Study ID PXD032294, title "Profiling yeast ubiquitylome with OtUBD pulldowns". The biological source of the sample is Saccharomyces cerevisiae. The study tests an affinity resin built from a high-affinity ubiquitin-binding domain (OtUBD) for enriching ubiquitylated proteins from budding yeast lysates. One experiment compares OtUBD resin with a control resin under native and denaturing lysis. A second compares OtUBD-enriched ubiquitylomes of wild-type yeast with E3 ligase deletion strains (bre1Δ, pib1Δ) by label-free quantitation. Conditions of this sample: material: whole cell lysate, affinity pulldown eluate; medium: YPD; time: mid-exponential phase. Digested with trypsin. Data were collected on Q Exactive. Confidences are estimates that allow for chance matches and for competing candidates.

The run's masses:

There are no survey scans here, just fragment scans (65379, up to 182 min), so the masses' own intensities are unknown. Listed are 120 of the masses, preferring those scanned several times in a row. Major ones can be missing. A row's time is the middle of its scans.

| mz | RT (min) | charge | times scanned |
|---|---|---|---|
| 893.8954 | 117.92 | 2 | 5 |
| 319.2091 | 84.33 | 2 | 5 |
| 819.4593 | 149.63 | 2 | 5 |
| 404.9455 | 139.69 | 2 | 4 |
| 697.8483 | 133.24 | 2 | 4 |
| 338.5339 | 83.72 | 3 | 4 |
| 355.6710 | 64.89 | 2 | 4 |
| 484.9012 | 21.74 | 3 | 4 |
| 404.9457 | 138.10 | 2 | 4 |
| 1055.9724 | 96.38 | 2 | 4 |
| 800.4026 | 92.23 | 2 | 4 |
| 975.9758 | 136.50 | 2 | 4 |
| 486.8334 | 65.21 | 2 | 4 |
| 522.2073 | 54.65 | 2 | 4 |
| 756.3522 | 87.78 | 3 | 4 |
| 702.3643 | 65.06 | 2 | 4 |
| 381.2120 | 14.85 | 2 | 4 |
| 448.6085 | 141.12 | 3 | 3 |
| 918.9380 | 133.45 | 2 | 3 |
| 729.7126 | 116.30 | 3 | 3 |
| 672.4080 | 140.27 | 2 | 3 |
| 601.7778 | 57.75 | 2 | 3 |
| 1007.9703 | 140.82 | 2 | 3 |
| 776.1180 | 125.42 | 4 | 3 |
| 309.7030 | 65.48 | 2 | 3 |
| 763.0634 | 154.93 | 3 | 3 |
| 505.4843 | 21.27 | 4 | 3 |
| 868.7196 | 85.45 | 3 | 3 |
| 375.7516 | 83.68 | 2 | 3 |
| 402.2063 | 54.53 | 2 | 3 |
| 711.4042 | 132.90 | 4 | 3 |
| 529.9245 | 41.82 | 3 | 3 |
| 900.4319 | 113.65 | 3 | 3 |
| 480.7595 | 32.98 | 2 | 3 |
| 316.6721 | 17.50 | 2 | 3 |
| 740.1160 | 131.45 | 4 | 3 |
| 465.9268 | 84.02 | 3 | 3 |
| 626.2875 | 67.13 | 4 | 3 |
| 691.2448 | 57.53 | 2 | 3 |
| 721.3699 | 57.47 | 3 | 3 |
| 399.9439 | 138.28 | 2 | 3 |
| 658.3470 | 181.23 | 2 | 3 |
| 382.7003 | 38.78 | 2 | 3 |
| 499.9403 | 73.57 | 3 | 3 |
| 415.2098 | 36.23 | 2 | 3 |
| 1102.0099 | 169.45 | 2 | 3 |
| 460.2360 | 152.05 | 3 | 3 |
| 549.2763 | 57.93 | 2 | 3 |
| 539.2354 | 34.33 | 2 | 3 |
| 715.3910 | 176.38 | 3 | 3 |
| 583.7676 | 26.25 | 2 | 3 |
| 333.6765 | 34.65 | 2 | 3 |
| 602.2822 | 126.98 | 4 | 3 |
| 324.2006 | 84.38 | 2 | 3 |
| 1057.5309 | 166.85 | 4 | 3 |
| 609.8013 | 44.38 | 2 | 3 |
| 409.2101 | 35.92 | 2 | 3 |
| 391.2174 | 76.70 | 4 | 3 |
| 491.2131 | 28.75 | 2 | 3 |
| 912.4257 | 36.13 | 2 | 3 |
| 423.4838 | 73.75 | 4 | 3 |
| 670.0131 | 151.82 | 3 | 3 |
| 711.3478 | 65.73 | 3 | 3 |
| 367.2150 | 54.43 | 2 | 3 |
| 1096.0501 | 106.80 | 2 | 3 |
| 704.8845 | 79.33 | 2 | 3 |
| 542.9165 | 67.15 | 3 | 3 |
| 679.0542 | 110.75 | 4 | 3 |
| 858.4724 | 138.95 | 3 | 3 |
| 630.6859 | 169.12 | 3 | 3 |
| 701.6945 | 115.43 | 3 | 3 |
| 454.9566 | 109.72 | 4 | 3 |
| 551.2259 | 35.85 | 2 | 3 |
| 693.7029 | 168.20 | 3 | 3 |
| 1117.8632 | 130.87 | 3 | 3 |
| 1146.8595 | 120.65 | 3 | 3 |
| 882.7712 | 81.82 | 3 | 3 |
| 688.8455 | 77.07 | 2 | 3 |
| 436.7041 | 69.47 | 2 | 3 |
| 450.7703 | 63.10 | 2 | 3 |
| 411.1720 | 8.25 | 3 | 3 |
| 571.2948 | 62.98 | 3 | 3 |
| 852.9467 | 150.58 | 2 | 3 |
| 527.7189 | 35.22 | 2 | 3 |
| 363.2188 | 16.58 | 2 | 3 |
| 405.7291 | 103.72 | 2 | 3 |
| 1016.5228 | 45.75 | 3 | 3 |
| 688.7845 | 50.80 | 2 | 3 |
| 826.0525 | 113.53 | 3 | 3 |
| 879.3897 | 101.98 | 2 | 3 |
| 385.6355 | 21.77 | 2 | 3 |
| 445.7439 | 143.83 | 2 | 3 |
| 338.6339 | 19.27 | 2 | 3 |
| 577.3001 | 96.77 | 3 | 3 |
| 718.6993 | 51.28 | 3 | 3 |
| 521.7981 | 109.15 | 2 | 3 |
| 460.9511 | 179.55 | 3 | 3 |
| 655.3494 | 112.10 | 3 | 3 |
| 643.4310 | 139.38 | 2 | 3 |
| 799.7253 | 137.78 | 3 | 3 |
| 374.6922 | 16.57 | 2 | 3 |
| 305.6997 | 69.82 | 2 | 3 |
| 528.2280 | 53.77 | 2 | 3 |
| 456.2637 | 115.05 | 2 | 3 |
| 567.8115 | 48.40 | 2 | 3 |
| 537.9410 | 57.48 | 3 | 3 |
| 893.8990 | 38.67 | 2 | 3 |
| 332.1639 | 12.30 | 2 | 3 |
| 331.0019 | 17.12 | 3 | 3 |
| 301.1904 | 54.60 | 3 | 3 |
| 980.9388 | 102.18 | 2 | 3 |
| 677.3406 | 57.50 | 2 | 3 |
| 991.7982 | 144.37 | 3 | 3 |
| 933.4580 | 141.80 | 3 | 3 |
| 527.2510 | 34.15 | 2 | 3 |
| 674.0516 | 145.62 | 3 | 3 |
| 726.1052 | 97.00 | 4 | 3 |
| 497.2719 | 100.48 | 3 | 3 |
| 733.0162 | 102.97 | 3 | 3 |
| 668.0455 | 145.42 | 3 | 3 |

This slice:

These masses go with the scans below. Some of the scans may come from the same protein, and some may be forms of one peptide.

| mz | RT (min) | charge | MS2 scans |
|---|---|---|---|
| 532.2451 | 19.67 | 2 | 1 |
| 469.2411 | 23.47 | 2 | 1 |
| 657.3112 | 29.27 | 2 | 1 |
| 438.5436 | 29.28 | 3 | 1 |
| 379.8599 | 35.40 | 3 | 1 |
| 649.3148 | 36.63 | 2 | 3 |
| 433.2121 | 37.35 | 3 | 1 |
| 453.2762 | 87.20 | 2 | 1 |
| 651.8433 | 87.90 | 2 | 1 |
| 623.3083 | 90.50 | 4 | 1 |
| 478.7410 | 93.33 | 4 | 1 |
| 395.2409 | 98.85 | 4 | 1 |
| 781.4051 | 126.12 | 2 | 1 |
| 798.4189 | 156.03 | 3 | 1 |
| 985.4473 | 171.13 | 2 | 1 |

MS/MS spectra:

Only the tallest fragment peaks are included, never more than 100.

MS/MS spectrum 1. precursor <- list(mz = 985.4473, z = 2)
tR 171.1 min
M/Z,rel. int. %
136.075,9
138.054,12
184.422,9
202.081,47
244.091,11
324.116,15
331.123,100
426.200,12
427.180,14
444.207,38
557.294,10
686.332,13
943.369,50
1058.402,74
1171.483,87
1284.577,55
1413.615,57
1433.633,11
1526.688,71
Fragment matches: y2 +C(+45.99)R (324.116); y7 (943.369); y8 +D (1058.402); y9 +I (1171.483); y10 +I (1284.577); y11 +E (1413.615); y12 +L (1526.688); b2 +SN (202.081); b3 +E (331.123); b4 +I (444.207); b5 +L (557.294); b6 +E (686.332); b4-H2O (426.200); b4-NH3 (427.180); int. NE (244.091)
Top hit: SNEILEIIDSFQQEC(+45.99)R [good]
Source protein: tRNA-dihydrouridine(47) synthase [NAD(P)(+)] (DUS3, Q06053)

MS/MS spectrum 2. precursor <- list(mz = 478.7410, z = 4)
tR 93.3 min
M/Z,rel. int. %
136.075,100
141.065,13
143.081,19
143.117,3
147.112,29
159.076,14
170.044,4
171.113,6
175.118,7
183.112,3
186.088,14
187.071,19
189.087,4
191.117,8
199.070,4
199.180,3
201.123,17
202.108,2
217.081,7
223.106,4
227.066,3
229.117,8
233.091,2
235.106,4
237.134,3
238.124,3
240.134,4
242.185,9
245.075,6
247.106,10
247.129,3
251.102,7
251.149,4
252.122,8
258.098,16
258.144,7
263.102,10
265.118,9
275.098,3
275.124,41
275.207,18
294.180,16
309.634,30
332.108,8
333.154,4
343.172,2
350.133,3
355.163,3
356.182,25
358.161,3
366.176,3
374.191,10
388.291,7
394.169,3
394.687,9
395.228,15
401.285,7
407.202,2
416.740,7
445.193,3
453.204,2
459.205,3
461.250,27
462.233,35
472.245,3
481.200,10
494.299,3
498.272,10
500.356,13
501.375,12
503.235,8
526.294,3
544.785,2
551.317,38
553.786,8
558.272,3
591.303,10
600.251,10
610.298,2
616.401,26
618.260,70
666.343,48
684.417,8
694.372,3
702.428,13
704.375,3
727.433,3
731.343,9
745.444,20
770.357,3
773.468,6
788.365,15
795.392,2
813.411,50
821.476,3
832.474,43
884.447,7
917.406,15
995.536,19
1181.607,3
Fragment matches: y1 +K (147.112); y2 +K (275.207); y3 +L (388.291); y4 +L (501.375); y5 +D (616.401); y6 +E (745.444); y7 +S (832.474); y7^2 (416.740); y8 +Y (995.536); y8^2 (498.272); y10 +GE (1181.607); y10^2 (591.303); b2 +HH (275.124); b3 +V (374.191); b4 +E (503.235); b4^2 (252.122); b5 +D (618.260); b5^2 (309.634); b6 +L (731.343); b6^2 (366.176); b7 +G (788.365); b7^2 (394.687); b8 +E (917.406); b8^2 (459.205); y6-H2O (727.433); y9-H2O^2 (553.786); b3-H2O (356.182); b5-H2O (600.251); b7-H2O (770.357); a2 (247.129); int. LG-CO (143.117); int. GE-CO (159.076); int. LG (171.113); int. GE (187.071); int. SE-CO (189.087); int. SE-H2O (199.070); int. VE-CO (201.123); int. SE (217.081); int. YS-CO (223.106); int. ED-H2O (227.066); int. VE (229.117); int. YS-H2O (233.091); int. HV (237.134); int. LK (242.185); int. ED (245.075); int. YS (251.102); int. SED (332.108); int. GEY (350.133); int. EDL (358.161); int. SEDL (445.193); int. HVED (481.200); Y immonium (136.075)
Top hit: HHVEDLGEYSEDLLKK [firm]
Source protein: Methylenetetrahydrofolate dehydrogenase [NAD(+)] (MTD1, Q02046)

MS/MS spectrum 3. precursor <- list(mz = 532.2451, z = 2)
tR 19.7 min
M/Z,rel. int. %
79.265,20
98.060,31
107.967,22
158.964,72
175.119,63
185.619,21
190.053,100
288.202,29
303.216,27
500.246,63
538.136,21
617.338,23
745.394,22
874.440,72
Fragment matches: y1 +R (175.119); y2 +K (303.216); y5 +NAE (617.338); y6 +Q (745.394); y7 +E (874.440); b1 +(+42.01)-M(+15.99) (190.053); parent-CH4SO^2 (500.246)
Top hit: (+42.01)-M(+15.99)EQNAEKR [firm]
Source protein: tRNA-dihydrouridine(47) synthase [NAD(P)(+)] (DUS3, Q06053)

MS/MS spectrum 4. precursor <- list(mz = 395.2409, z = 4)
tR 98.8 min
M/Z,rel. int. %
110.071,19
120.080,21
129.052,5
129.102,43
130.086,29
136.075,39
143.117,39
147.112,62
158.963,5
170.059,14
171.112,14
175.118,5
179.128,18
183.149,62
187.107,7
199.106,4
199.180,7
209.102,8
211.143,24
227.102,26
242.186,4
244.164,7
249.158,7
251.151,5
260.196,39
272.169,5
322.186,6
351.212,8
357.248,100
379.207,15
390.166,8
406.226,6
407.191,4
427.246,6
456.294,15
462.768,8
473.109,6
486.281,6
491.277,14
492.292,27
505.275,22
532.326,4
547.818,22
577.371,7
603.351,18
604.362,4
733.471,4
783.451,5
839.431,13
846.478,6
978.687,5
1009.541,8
Fragment matches: y1 +K (147.112); y2 +L (260.196); y3 +P (357.248); y3^2 (179.128); b2 +GI (171.112); b4 +AH (379.207); b5 +I (492.292); b8 +KPE (846.478); b9 +Y (1009.541); b9^2 (505.275); y1-H2O (129.102); y1-NH3 (130.086); y2-H2O (242.186); a2 (143.117); a4 (351.212); int. PL-CO (183.149); int. PE-CO (199.106); int. AH (209.102); int. PL (211.143); int. PE (227.102); int. HI (251.151); int. IAH (322.186); int. PEY (390.166); H immonium (110.071); Y immonium (136.075)
Top hit: GIAHIKPEYIVPLK [firm]
Source protein: tRNA-dihydrouridine(47) synthase [NAD(P)(+)] (DUS3, Q06053)

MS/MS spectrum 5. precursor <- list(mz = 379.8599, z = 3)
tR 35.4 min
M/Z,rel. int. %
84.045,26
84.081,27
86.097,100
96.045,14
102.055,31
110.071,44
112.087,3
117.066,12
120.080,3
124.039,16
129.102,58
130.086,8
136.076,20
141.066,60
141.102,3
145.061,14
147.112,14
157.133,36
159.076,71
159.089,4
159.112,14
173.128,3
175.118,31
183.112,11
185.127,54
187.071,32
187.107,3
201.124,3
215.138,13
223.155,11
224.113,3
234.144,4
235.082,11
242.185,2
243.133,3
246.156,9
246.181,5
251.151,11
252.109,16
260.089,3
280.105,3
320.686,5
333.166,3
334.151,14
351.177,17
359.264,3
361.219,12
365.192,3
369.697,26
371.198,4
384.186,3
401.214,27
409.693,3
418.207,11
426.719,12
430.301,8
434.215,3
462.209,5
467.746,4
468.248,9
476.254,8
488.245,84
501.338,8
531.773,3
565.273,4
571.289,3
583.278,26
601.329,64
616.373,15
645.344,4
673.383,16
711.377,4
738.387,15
Fragment matches: y1 +R (175.118); y3 +PE (401.214); y4 +S (488.245); y5 +I (601.329); y6 +H (738.387); y6^2 (369.697); y7^2 +N (426.719); y8^2 +V (476.254); b2 +GE (187.071); y3-NH3 (384.186); y7-NH3^2 (418.207); y9-H2O^2 (531.773); a2 (159.076); int. IS-CO (173.128); int. IS-H2O (183.112); int. IS (201.124); int. HI-CO (223.155); int. NH-CO (224.113); int. HI (251.151); int. NH (252.109); int. VNH (351.177); int. NHI (365.192); E-H2O immonium (84.045); L/I immonium (86.097); E immonium (102.055); H immonium (110.071); R-NH3 immonium (112.087)
Top hit: GEVNHISPER [firm]
Source protein: tRNA-dihydrouridine(47) synthase [NAD(P)(+)] (DUS3, Q06053)

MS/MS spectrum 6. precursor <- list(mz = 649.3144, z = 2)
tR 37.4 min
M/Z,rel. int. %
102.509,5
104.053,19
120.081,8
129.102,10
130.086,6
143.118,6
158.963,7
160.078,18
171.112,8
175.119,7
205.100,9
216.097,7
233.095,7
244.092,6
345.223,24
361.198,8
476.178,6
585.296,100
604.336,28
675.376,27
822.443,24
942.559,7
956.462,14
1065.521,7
Fragment matches: y6 (604.336); y7 +A (675.376); y8 +F (822.443); y10 +NE (1065.521); b2 +MT (233.095); b4 +NE (476.178); y1-H2O (129.102); y1-NH3 (130.086); a2 (205.100); int. GGT (216.097); M immonium (104.053); F immonium (120.081)
Top hit: MTNEFAGGTNKK [good]
Source protein: tRNA-dihydrouridine(47) synthase [NAD(P)(+)] (DUS3, Q06053)

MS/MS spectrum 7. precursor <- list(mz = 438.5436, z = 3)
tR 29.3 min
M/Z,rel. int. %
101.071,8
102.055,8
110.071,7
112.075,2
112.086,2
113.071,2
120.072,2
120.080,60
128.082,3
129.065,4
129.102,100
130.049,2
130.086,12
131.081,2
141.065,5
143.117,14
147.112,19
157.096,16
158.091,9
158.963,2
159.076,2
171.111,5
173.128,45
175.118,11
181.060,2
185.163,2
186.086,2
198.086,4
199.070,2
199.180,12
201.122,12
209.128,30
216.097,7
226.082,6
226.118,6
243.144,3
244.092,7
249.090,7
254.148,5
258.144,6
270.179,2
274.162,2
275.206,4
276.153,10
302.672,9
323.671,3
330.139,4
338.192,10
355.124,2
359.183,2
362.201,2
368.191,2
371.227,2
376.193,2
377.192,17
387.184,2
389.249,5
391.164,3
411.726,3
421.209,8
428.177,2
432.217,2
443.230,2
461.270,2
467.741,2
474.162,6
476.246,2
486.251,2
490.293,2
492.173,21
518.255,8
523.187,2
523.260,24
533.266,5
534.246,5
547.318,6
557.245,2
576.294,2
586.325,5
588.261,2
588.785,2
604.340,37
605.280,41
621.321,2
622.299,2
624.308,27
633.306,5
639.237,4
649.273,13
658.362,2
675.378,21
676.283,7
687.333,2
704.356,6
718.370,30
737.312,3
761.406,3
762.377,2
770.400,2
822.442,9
Compared with scan 6, this peptide measures about 15.99 Da heavier. Shared peaks include that scan's y6, y7 and y8. Shifted by that mass: that scan's b2 to 249.090, b4 to 492.173.
Fragment matches: y1 +K (147.112); y2 +K (275.206); y3 +N (389.249); y4 +T (490.293); y5 +G (547.318); y5^2 (274.162); y6 +G (604.340); y6^2 (302.672); y7 +A (675.378); y7^2 (338.192); y8 +F (822.442); y8^2 (411.726); y9^2 +E (476.246); y10^2 +N (533.266); b2 +M(+15.99)T (249.090); b4 +NE (492.173); b5 +F (639.237); y1-H2O (129.102); y1-NH3 (130.086); y6-H2O (586.325); b4-CH4SO (428.177); b4-H2O (474.162); int. AGG (186.086); int. GGT-H2O (198.086); int. GGT (216.097); int. GGTN (330.139); E immonium (102.055); F immonium (120.080)
Top hit: M(+15.99)TNEFAGGTNKK [firm]
Source protein: tRNA-dihydrouridine(47) synthase [NAD(P)(+)] (DUS3, Q06053)

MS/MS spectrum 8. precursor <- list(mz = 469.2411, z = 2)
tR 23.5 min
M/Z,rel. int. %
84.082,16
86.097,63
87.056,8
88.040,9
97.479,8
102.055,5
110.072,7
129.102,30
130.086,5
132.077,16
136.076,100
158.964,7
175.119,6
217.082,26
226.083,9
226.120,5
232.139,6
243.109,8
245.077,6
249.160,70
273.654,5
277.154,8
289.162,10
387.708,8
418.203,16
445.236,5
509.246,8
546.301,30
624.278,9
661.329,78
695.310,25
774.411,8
Fragment matches: y1 +R (175.119); y2 +N (289.162); y3 +E (418.203); y4 +K (546.301); y4^2 (273.654); y5 +D (661.329); y6 +L (774.411); y6^2 (387.708); b2 +YL (277.154); a2 (249.160); K-NH3 immonium (84.082); L/I immonium (86.097); N immonium (87.056); D immonium (88.040); E immonium (102.055); Y immonium (136.076)
Top hit: YLDKENR [firm]
Source protein: Methylenetetrahydrofolate dehydrogenase [NAD(+)] (MTD1, Q02046)

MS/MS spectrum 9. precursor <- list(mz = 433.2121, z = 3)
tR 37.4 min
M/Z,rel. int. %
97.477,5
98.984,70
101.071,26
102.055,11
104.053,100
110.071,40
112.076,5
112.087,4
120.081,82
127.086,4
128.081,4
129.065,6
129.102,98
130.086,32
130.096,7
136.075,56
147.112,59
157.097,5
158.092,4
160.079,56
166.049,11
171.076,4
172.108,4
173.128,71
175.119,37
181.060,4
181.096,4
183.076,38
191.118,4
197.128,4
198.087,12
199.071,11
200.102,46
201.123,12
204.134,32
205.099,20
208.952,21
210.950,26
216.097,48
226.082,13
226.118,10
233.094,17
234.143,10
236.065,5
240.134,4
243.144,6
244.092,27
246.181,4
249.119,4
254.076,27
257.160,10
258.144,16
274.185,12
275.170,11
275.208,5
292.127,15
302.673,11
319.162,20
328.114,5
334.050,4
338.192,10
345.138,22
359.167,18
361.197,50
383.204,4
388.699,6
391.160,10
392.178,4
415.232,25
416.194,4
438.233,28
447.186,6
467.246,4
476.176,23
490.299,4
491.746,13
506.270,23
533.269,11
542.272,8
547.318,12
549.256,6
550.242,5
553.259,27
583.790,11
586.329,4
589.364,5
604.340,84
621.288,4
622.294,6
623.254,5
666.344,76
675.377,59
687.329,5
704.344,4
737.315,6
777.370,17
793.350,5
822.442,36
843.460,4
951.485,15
Same neutral mass as scan 6, in a different charge state and at about the same time. The peaks in common include that scan's b2, b4, y6, y7 and y8.
Fragment matches: y1 +K (147.112); y2 +K (275.208); y4 +TN (490.299); y5 +G (547.318); y6 +G (604.340); y6^2 (302.673); y7 +A (675.377); y7^2 (338.192); y8 +F (822.442); y9 +E (951.485); y10^2 +N (533.269); y11^2 +T (583.790); b2 +MT (233.094); b4 +NE (476.176); b5 +F (623.254); y1-H2O (129.102); y1-NH3 (130.086); y6-H2O (586.329); y9-H2O^2 (467.246); a2 (205.099); int. GGT-H2O (198.087); int. GGT (216.097); int. TNE (345.138); int. NEF (391.160); E immonium (102.055); M immonium (104.053); F immonium (120.081)
Top hit: MTNEFAGGTNKK [firm]
Source protein: tRNA-dihydrouridine(47) synthase [NAD(P)(+)] (DUS3, Q06053)

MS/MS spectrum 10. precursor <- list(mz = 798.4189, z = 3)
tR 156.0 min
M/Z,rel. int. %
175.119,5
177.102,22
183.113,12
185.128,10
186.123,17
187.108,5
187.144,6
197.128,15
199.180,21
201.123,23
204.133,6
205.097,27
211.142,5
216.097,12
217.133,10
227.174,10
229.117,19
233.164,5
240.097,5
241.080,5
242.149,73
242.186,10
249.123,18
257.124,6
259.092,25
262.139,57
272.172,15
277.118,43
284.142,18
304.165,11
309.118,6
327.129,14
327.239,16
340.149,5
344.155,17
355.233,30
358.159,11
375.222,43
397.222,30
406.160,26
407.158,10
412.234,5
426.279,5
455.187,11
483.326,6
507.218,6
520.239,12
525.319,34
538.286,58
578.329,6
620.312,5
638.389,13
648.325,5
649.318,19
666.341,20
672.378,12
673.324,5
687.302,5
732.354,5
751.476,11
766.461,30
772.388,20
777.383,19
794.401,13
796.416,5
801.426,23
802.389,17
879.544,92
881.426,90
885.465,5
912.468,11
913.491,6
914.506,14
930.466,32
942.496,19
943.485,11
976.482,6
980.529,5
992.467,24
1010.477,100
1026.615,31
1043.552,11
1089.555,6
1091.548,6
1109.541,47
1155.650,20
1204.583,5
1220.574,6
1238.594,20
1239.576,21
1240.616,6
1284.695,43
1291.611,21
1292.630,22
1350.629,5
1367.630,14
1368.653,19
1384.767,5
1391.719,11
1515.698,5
Fragment matches: y2 +DK (262.139); y3 +L (375.222); y4 +Y (538.286); y5 +Q (666.341); y6 +Q (794.401); y7 +S (881.426); y8 +E (1010.477); y9 +V (1109.541); y10 +E (1238.594); y11 +E (1367.630); b3 +GAL (242.149); b4 +I (355.233); b5 +K (483.326); b7 +PW (766.461); b8 +I (879.544); b9 +F (1026.615); b10 +E (1155.650); b10^2 (578.329); b11 +E (1284.695); y5-NH3 (649.318); y6-NH3 (777.383); y8-H2O (992.467); y10-H2O (1220.574); b5-H2O^2 (233.164); a4 (327.239); int. AL (185.128); int. LI-CO (199.180); int. EV-CO (201.123); int. SQ (216.097); int. LI (227.174); int. EV (229.117); int. EE-H2O (241.080); int. IK (242.186); int. FE-CO (249.123); int. QQ (257.124); int. EE (259.092); int. FE (277.118); int. EEV-H2O (340.149); int. SQQ (344.155); int. EEV (358.159); int. PWI (397.222); int. FEE (406.160); int. KPW (412.234); int. SQQY (507.218); int. QYLD (520.239); int. IKPW (525.319)
Top hit: GALIKPWIFEEVESQQYLDK [firm]
Source protein: tRNA-dihydrouridine(47) synthase [NAD(P)(+)] (DUS3, Q06053)

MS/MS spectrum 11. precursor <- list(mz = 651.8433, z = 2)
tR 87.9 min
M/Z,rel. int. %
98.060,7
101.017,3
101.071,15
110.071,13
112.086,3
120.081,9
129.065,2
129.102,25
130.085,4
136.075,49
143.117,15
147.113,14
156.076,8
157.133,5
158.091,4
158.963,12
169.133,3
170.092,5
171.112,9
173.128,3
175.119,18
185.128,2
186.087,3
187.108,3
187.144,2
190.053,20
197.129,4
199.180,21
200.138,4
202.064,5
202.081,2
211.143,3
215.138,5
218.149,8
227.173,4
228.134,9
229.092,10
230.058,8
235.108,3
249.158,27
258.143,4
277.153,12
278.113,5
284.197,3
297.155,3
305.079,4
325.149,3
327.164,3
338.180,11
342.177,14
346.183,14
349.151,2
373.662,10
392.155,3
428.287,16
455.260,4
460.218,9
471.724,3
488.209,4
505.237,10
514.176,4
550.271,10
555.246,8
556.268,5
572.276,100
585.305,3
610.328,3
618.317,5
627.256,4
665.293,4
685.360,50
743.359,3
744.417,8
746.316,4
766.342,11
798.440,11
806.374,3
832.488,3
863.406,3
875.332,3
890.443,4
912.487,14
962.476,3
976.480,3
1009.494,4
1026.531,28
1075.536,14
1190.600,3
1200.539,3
Fragment matches: y1 +R (175.119); y3 +GN (346.183); y5 +PE (572.276); y6 +L (685.360); y7 +L (798.440); y8 +N (912.487); y9 +N (1026.531); b2 +IY (277.153); b4 +NN (505.237); b5 +L (618.317); y1-NH3 (158.091); y5-NH3 (555.246); y9-NH3 (1009.494); b4-NH3 (488.209); a2 (249.158); int. LL-CO (199.180); int. NL-CO (200.138); int. LP (211.143); int. LL (227.173); int. NL (228.134); int. NN (229.092); int. YN (278.113); int. NNL (342.177); int. YNN (392.155); int. NNLL (455.260); R-NH3 immonium (112.086); Y immonium (136.075)
Top hit: IYNNLLPEGNR [firm]
Source protein: Methylenetetrahydrofolate dehydrogenase [NAD(+)] (MTD1, Q02046)

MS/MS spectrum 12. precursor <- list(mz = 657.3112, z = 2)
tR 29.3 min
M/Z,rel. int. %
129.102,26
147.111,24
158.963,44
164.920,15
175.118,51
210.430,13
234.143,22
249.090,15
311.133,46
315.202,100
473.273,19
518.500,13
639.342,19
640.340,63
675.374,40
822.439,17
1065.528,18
Same neutral mass as scan 7, at another charge and at about the same time. Recurring here: that scan's b2, y1, y7 and y8.
Fragment matches: y1 +K (147.111); y7 (675.374); y8 +F (822.439); y10 +NE (1065.528); b2 +M(+15.99)T (249.090); y1-H2O (129.102); y4-NH3 (473.273)
Top hit: M(+15.99)TNEFAGGTNKK [good]
Source protein: tRNA-dihydrouridine(47) synthase [NAD(P)(+)] (DUS3, Q06053)

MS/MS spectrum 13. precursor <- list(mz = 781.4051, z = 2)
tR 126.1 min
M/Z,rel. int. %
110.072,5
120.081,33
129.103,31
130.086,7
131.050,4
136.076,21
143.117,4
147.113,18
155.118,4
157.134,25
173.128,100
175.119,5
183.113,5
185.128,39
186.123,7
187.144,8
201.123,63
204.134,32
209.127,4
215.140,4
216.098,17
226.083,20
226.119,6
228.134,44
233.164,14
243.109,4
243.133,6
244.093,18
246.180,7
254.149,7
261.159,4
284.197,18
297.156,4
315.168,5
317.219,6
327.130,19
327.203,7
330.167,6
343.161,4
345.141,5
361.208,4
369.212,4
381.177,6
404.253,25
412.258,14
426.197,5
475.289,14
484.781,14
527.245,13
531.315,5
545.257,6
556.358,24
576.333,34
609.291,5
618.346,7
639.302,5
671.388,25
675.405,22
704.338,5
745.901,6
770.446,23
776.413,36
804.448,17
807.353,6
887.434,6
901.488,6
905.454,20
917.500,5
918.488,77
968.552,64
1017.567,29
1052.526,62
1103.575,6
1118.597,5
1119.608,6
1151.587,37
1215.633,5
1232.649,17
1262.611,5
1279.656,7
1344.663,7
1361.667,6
Fragment matches: y1 +K (147.113); y2 +G (204.134); y3 +I (317.219); y4 +S (404.253); y5 +A (475.289); y6 +T (576.333); y7 +V (675.405); y8 +E (804.448); y9 +N (918.488); y10 +V (1017.567); y11 +T (1118.597); y12 +N (1232.649); b2 +SL (201.123); b3 +E (330.167); b5 +NT (545.257); y1-H2O (129.103); y1-NH3 (130.086); y2-H2O (186.123); y12-NH3 (1215.633); y13-NH3 (1344.663); b2-H2O (183.113); b4-H2O (426.197); b5-H2O (527.245); a2 (173.128); int. NTV-H2O (297.156); int. NTV (315.168); int. ENT-H2O (327.130); int. VNE (343.161); int. ENT (345.141); y11 13C (1119.608)
Top hit: SLENTVNEVTASIGK [firm]
Source protein: Glycogen [starch] synthase isoform 1 (GSY1, P23337)

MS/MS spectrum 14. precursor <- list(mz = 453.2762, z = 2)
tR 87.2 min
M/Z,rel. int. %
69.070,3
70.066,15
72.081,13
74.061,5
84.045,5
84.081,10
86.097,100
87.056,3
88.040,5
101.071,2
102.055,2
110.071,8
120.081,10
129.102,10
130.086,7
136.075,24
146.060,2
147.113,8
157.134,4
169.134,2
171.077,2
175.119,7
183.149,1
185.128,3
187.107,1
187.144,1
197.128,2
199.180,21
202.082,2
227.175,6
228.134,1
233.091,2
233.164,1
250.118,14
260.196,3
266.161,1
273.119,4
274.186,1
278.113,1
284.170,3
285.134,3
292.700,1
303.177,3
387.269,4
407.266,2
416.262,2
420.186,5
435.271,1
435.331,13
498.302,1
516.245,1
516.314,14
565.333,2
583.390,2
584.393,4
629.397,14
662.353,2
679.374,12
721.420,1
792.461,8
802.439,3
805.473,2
Fragment matches: y1 +K (147.113); y2 +I (260.196); y3 +F (407.266); y5 +SA (565.333); y6 +N (679.374); y7 +L (792.461); b2 +IL (227.175); y1-H2O (129.102); y1-NH3 (130.086); y6-NH3 (662.353); a2 (199.180); int. NS (202.082); int. LN (228.134); int. NSA (273.119); int. NSAF (420.186); K-NH3 immonium (84.081); L/I immonium (86.097); N immonium (87.056); F immonium (120.081)
Top hit: ILNSAFIK [firm]
Source protein: SIT4-associating protein SAP190 (SAP190, P36123)

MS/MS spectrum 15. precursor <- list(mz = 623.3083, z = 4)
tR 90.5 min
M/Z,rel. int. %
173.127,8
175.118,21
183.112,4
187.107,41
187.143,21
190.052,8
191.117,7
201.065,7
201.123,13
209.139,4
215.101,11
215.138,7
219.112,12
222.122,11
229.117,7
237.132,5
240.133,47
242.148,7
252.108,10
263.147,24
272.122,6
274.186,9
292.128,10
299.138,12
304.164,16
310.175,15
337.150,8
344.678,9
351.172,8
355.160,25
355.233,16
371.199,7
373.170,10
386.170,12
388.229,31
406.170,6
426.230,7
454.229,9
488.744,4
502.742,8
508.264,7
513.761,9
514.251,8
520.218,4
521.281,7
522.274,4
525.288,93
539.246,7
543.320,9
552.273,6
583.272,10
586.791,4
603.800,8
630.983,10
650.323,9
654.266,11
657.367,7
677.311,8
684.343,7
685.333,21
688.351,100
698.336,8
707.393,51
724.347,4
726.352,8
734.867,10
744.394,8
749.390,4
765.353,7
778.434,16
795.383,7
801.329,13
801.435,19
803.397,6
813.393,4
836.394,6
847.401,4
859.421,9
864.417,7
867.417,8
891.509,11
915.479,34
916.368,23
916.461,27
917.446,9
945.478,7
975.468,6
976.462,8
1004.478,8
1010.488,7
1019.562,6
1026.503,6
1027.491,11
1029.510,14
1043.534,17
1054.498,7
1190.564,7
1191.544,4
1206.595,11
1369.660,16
Fragment matches: y1 +R (175.118); y2 +V (274.186); y3 +N (388.229); y4 +H (525.288); y4^2 (263.147); y5 +Y (688.351); y5^2 (344.678); y6 +L (801.435); y7 +N (915.479); y8 +Q (1043.534); y8^2 (522.274); y9 +Y (1206.595); y9^2 (603.800); y10 +Y (1369.660); y10^2 (685.333); y11^2 +V (734.867); y12^2 +H (803.397); y15^2 +GLN (945.478); b3 +EKD (373.170); b12^2 (724.347); y3-NH3 (371.199); y4-NH3 (508.264); y8-NH3 (1026.503); y8-NH3^2 (513.761); y11-NH3^2 (726.352); b2-H2O (240.133); b3-H2O (355.160); b4-H2O (454.229); b5-H2O (583.272); b8-H2O (867.417); b9-H2O (1004.478); b9-H2O^2 (502.742); b10-H2O^2 (552.273); b14-H2O^2 (836.394); int. DV-CO (187.107); int. VE-CO (201.123); int. HV-CO (209.139); int. DV (215.101); int. VE (229.117); int. HV (237.132); int. NH (252.108); int. YQ (292.128); int. YQN (406.170)
Top hit: EKDVEGLNHVYYQNLYHNVR [firm]
Source protein: Methylenetetrahydrofolate dehydrogenase [NAD(+)] (MTD1, Q02046)

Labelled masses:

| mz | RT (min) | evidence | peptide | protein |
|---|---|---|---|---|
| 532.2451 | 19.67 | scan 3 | (+42.01)-M(+15.99)EQNAEKR | DUS3 |
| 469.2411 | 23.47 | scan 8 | YLDKENR | MTD1 |
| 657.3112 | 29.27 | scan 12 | M(+15.99)TNEFAGGTNKK | DUS3 |
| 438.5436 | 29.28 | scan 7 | M(+15.99)TNEFAGGTNKK | DUS3 |
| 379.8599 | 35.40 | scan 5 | GEVNHISPER | DUS3 |
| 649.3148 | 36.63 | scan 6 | MTNEFAGGTNKK | DUS3 |
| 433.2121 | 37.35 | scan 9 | MTNEFAGGTNKK | DUS3 |
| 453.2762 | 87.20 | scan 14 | ILNSAFIK | SAP190 |
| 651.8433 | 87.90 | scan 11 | IYNNLLPEGNR | MTD1 |
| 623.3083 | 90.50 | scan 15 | EKDVEGLNHVYYQNLYHNVR | MTD1 |
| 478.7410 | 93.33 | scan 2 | HHVEDLGEYSEDLLKK | MTD1 |
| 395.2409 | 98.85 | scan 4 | GIAHIKPEYIVPLK | DUS3 |
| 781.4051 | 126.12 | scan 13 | SLENTVNEVTASIGK | GSY1 |
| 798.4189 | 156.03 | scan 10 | GALIKPWIFEEVESQQYLDK | DUS3 |
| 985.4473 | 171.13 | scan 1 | SNEILEIIDSFQQEC(+45.99)R | DUS3 |

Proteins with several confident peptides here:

- Scans 1, 3, 4, 5, 6, 7, 9, 10 and 12: 6 peptides of tRNA-dihydrouridine(47) synthase [NAD(P)(+)] (DUS3, Q06053). These scans cover residues 1-8, 28-41, 60-71, 187-196, 210-225 and 536-555 of its 668 residues.
- Scans 2, 8, 11 and 15: 4 peptides of Methylenetetrahydrofolate dehydrogenase [NAD(+)] (MTD1, Q02046). These scans cover residues 117-143, 164-174 and 226-241 of its 320 residues.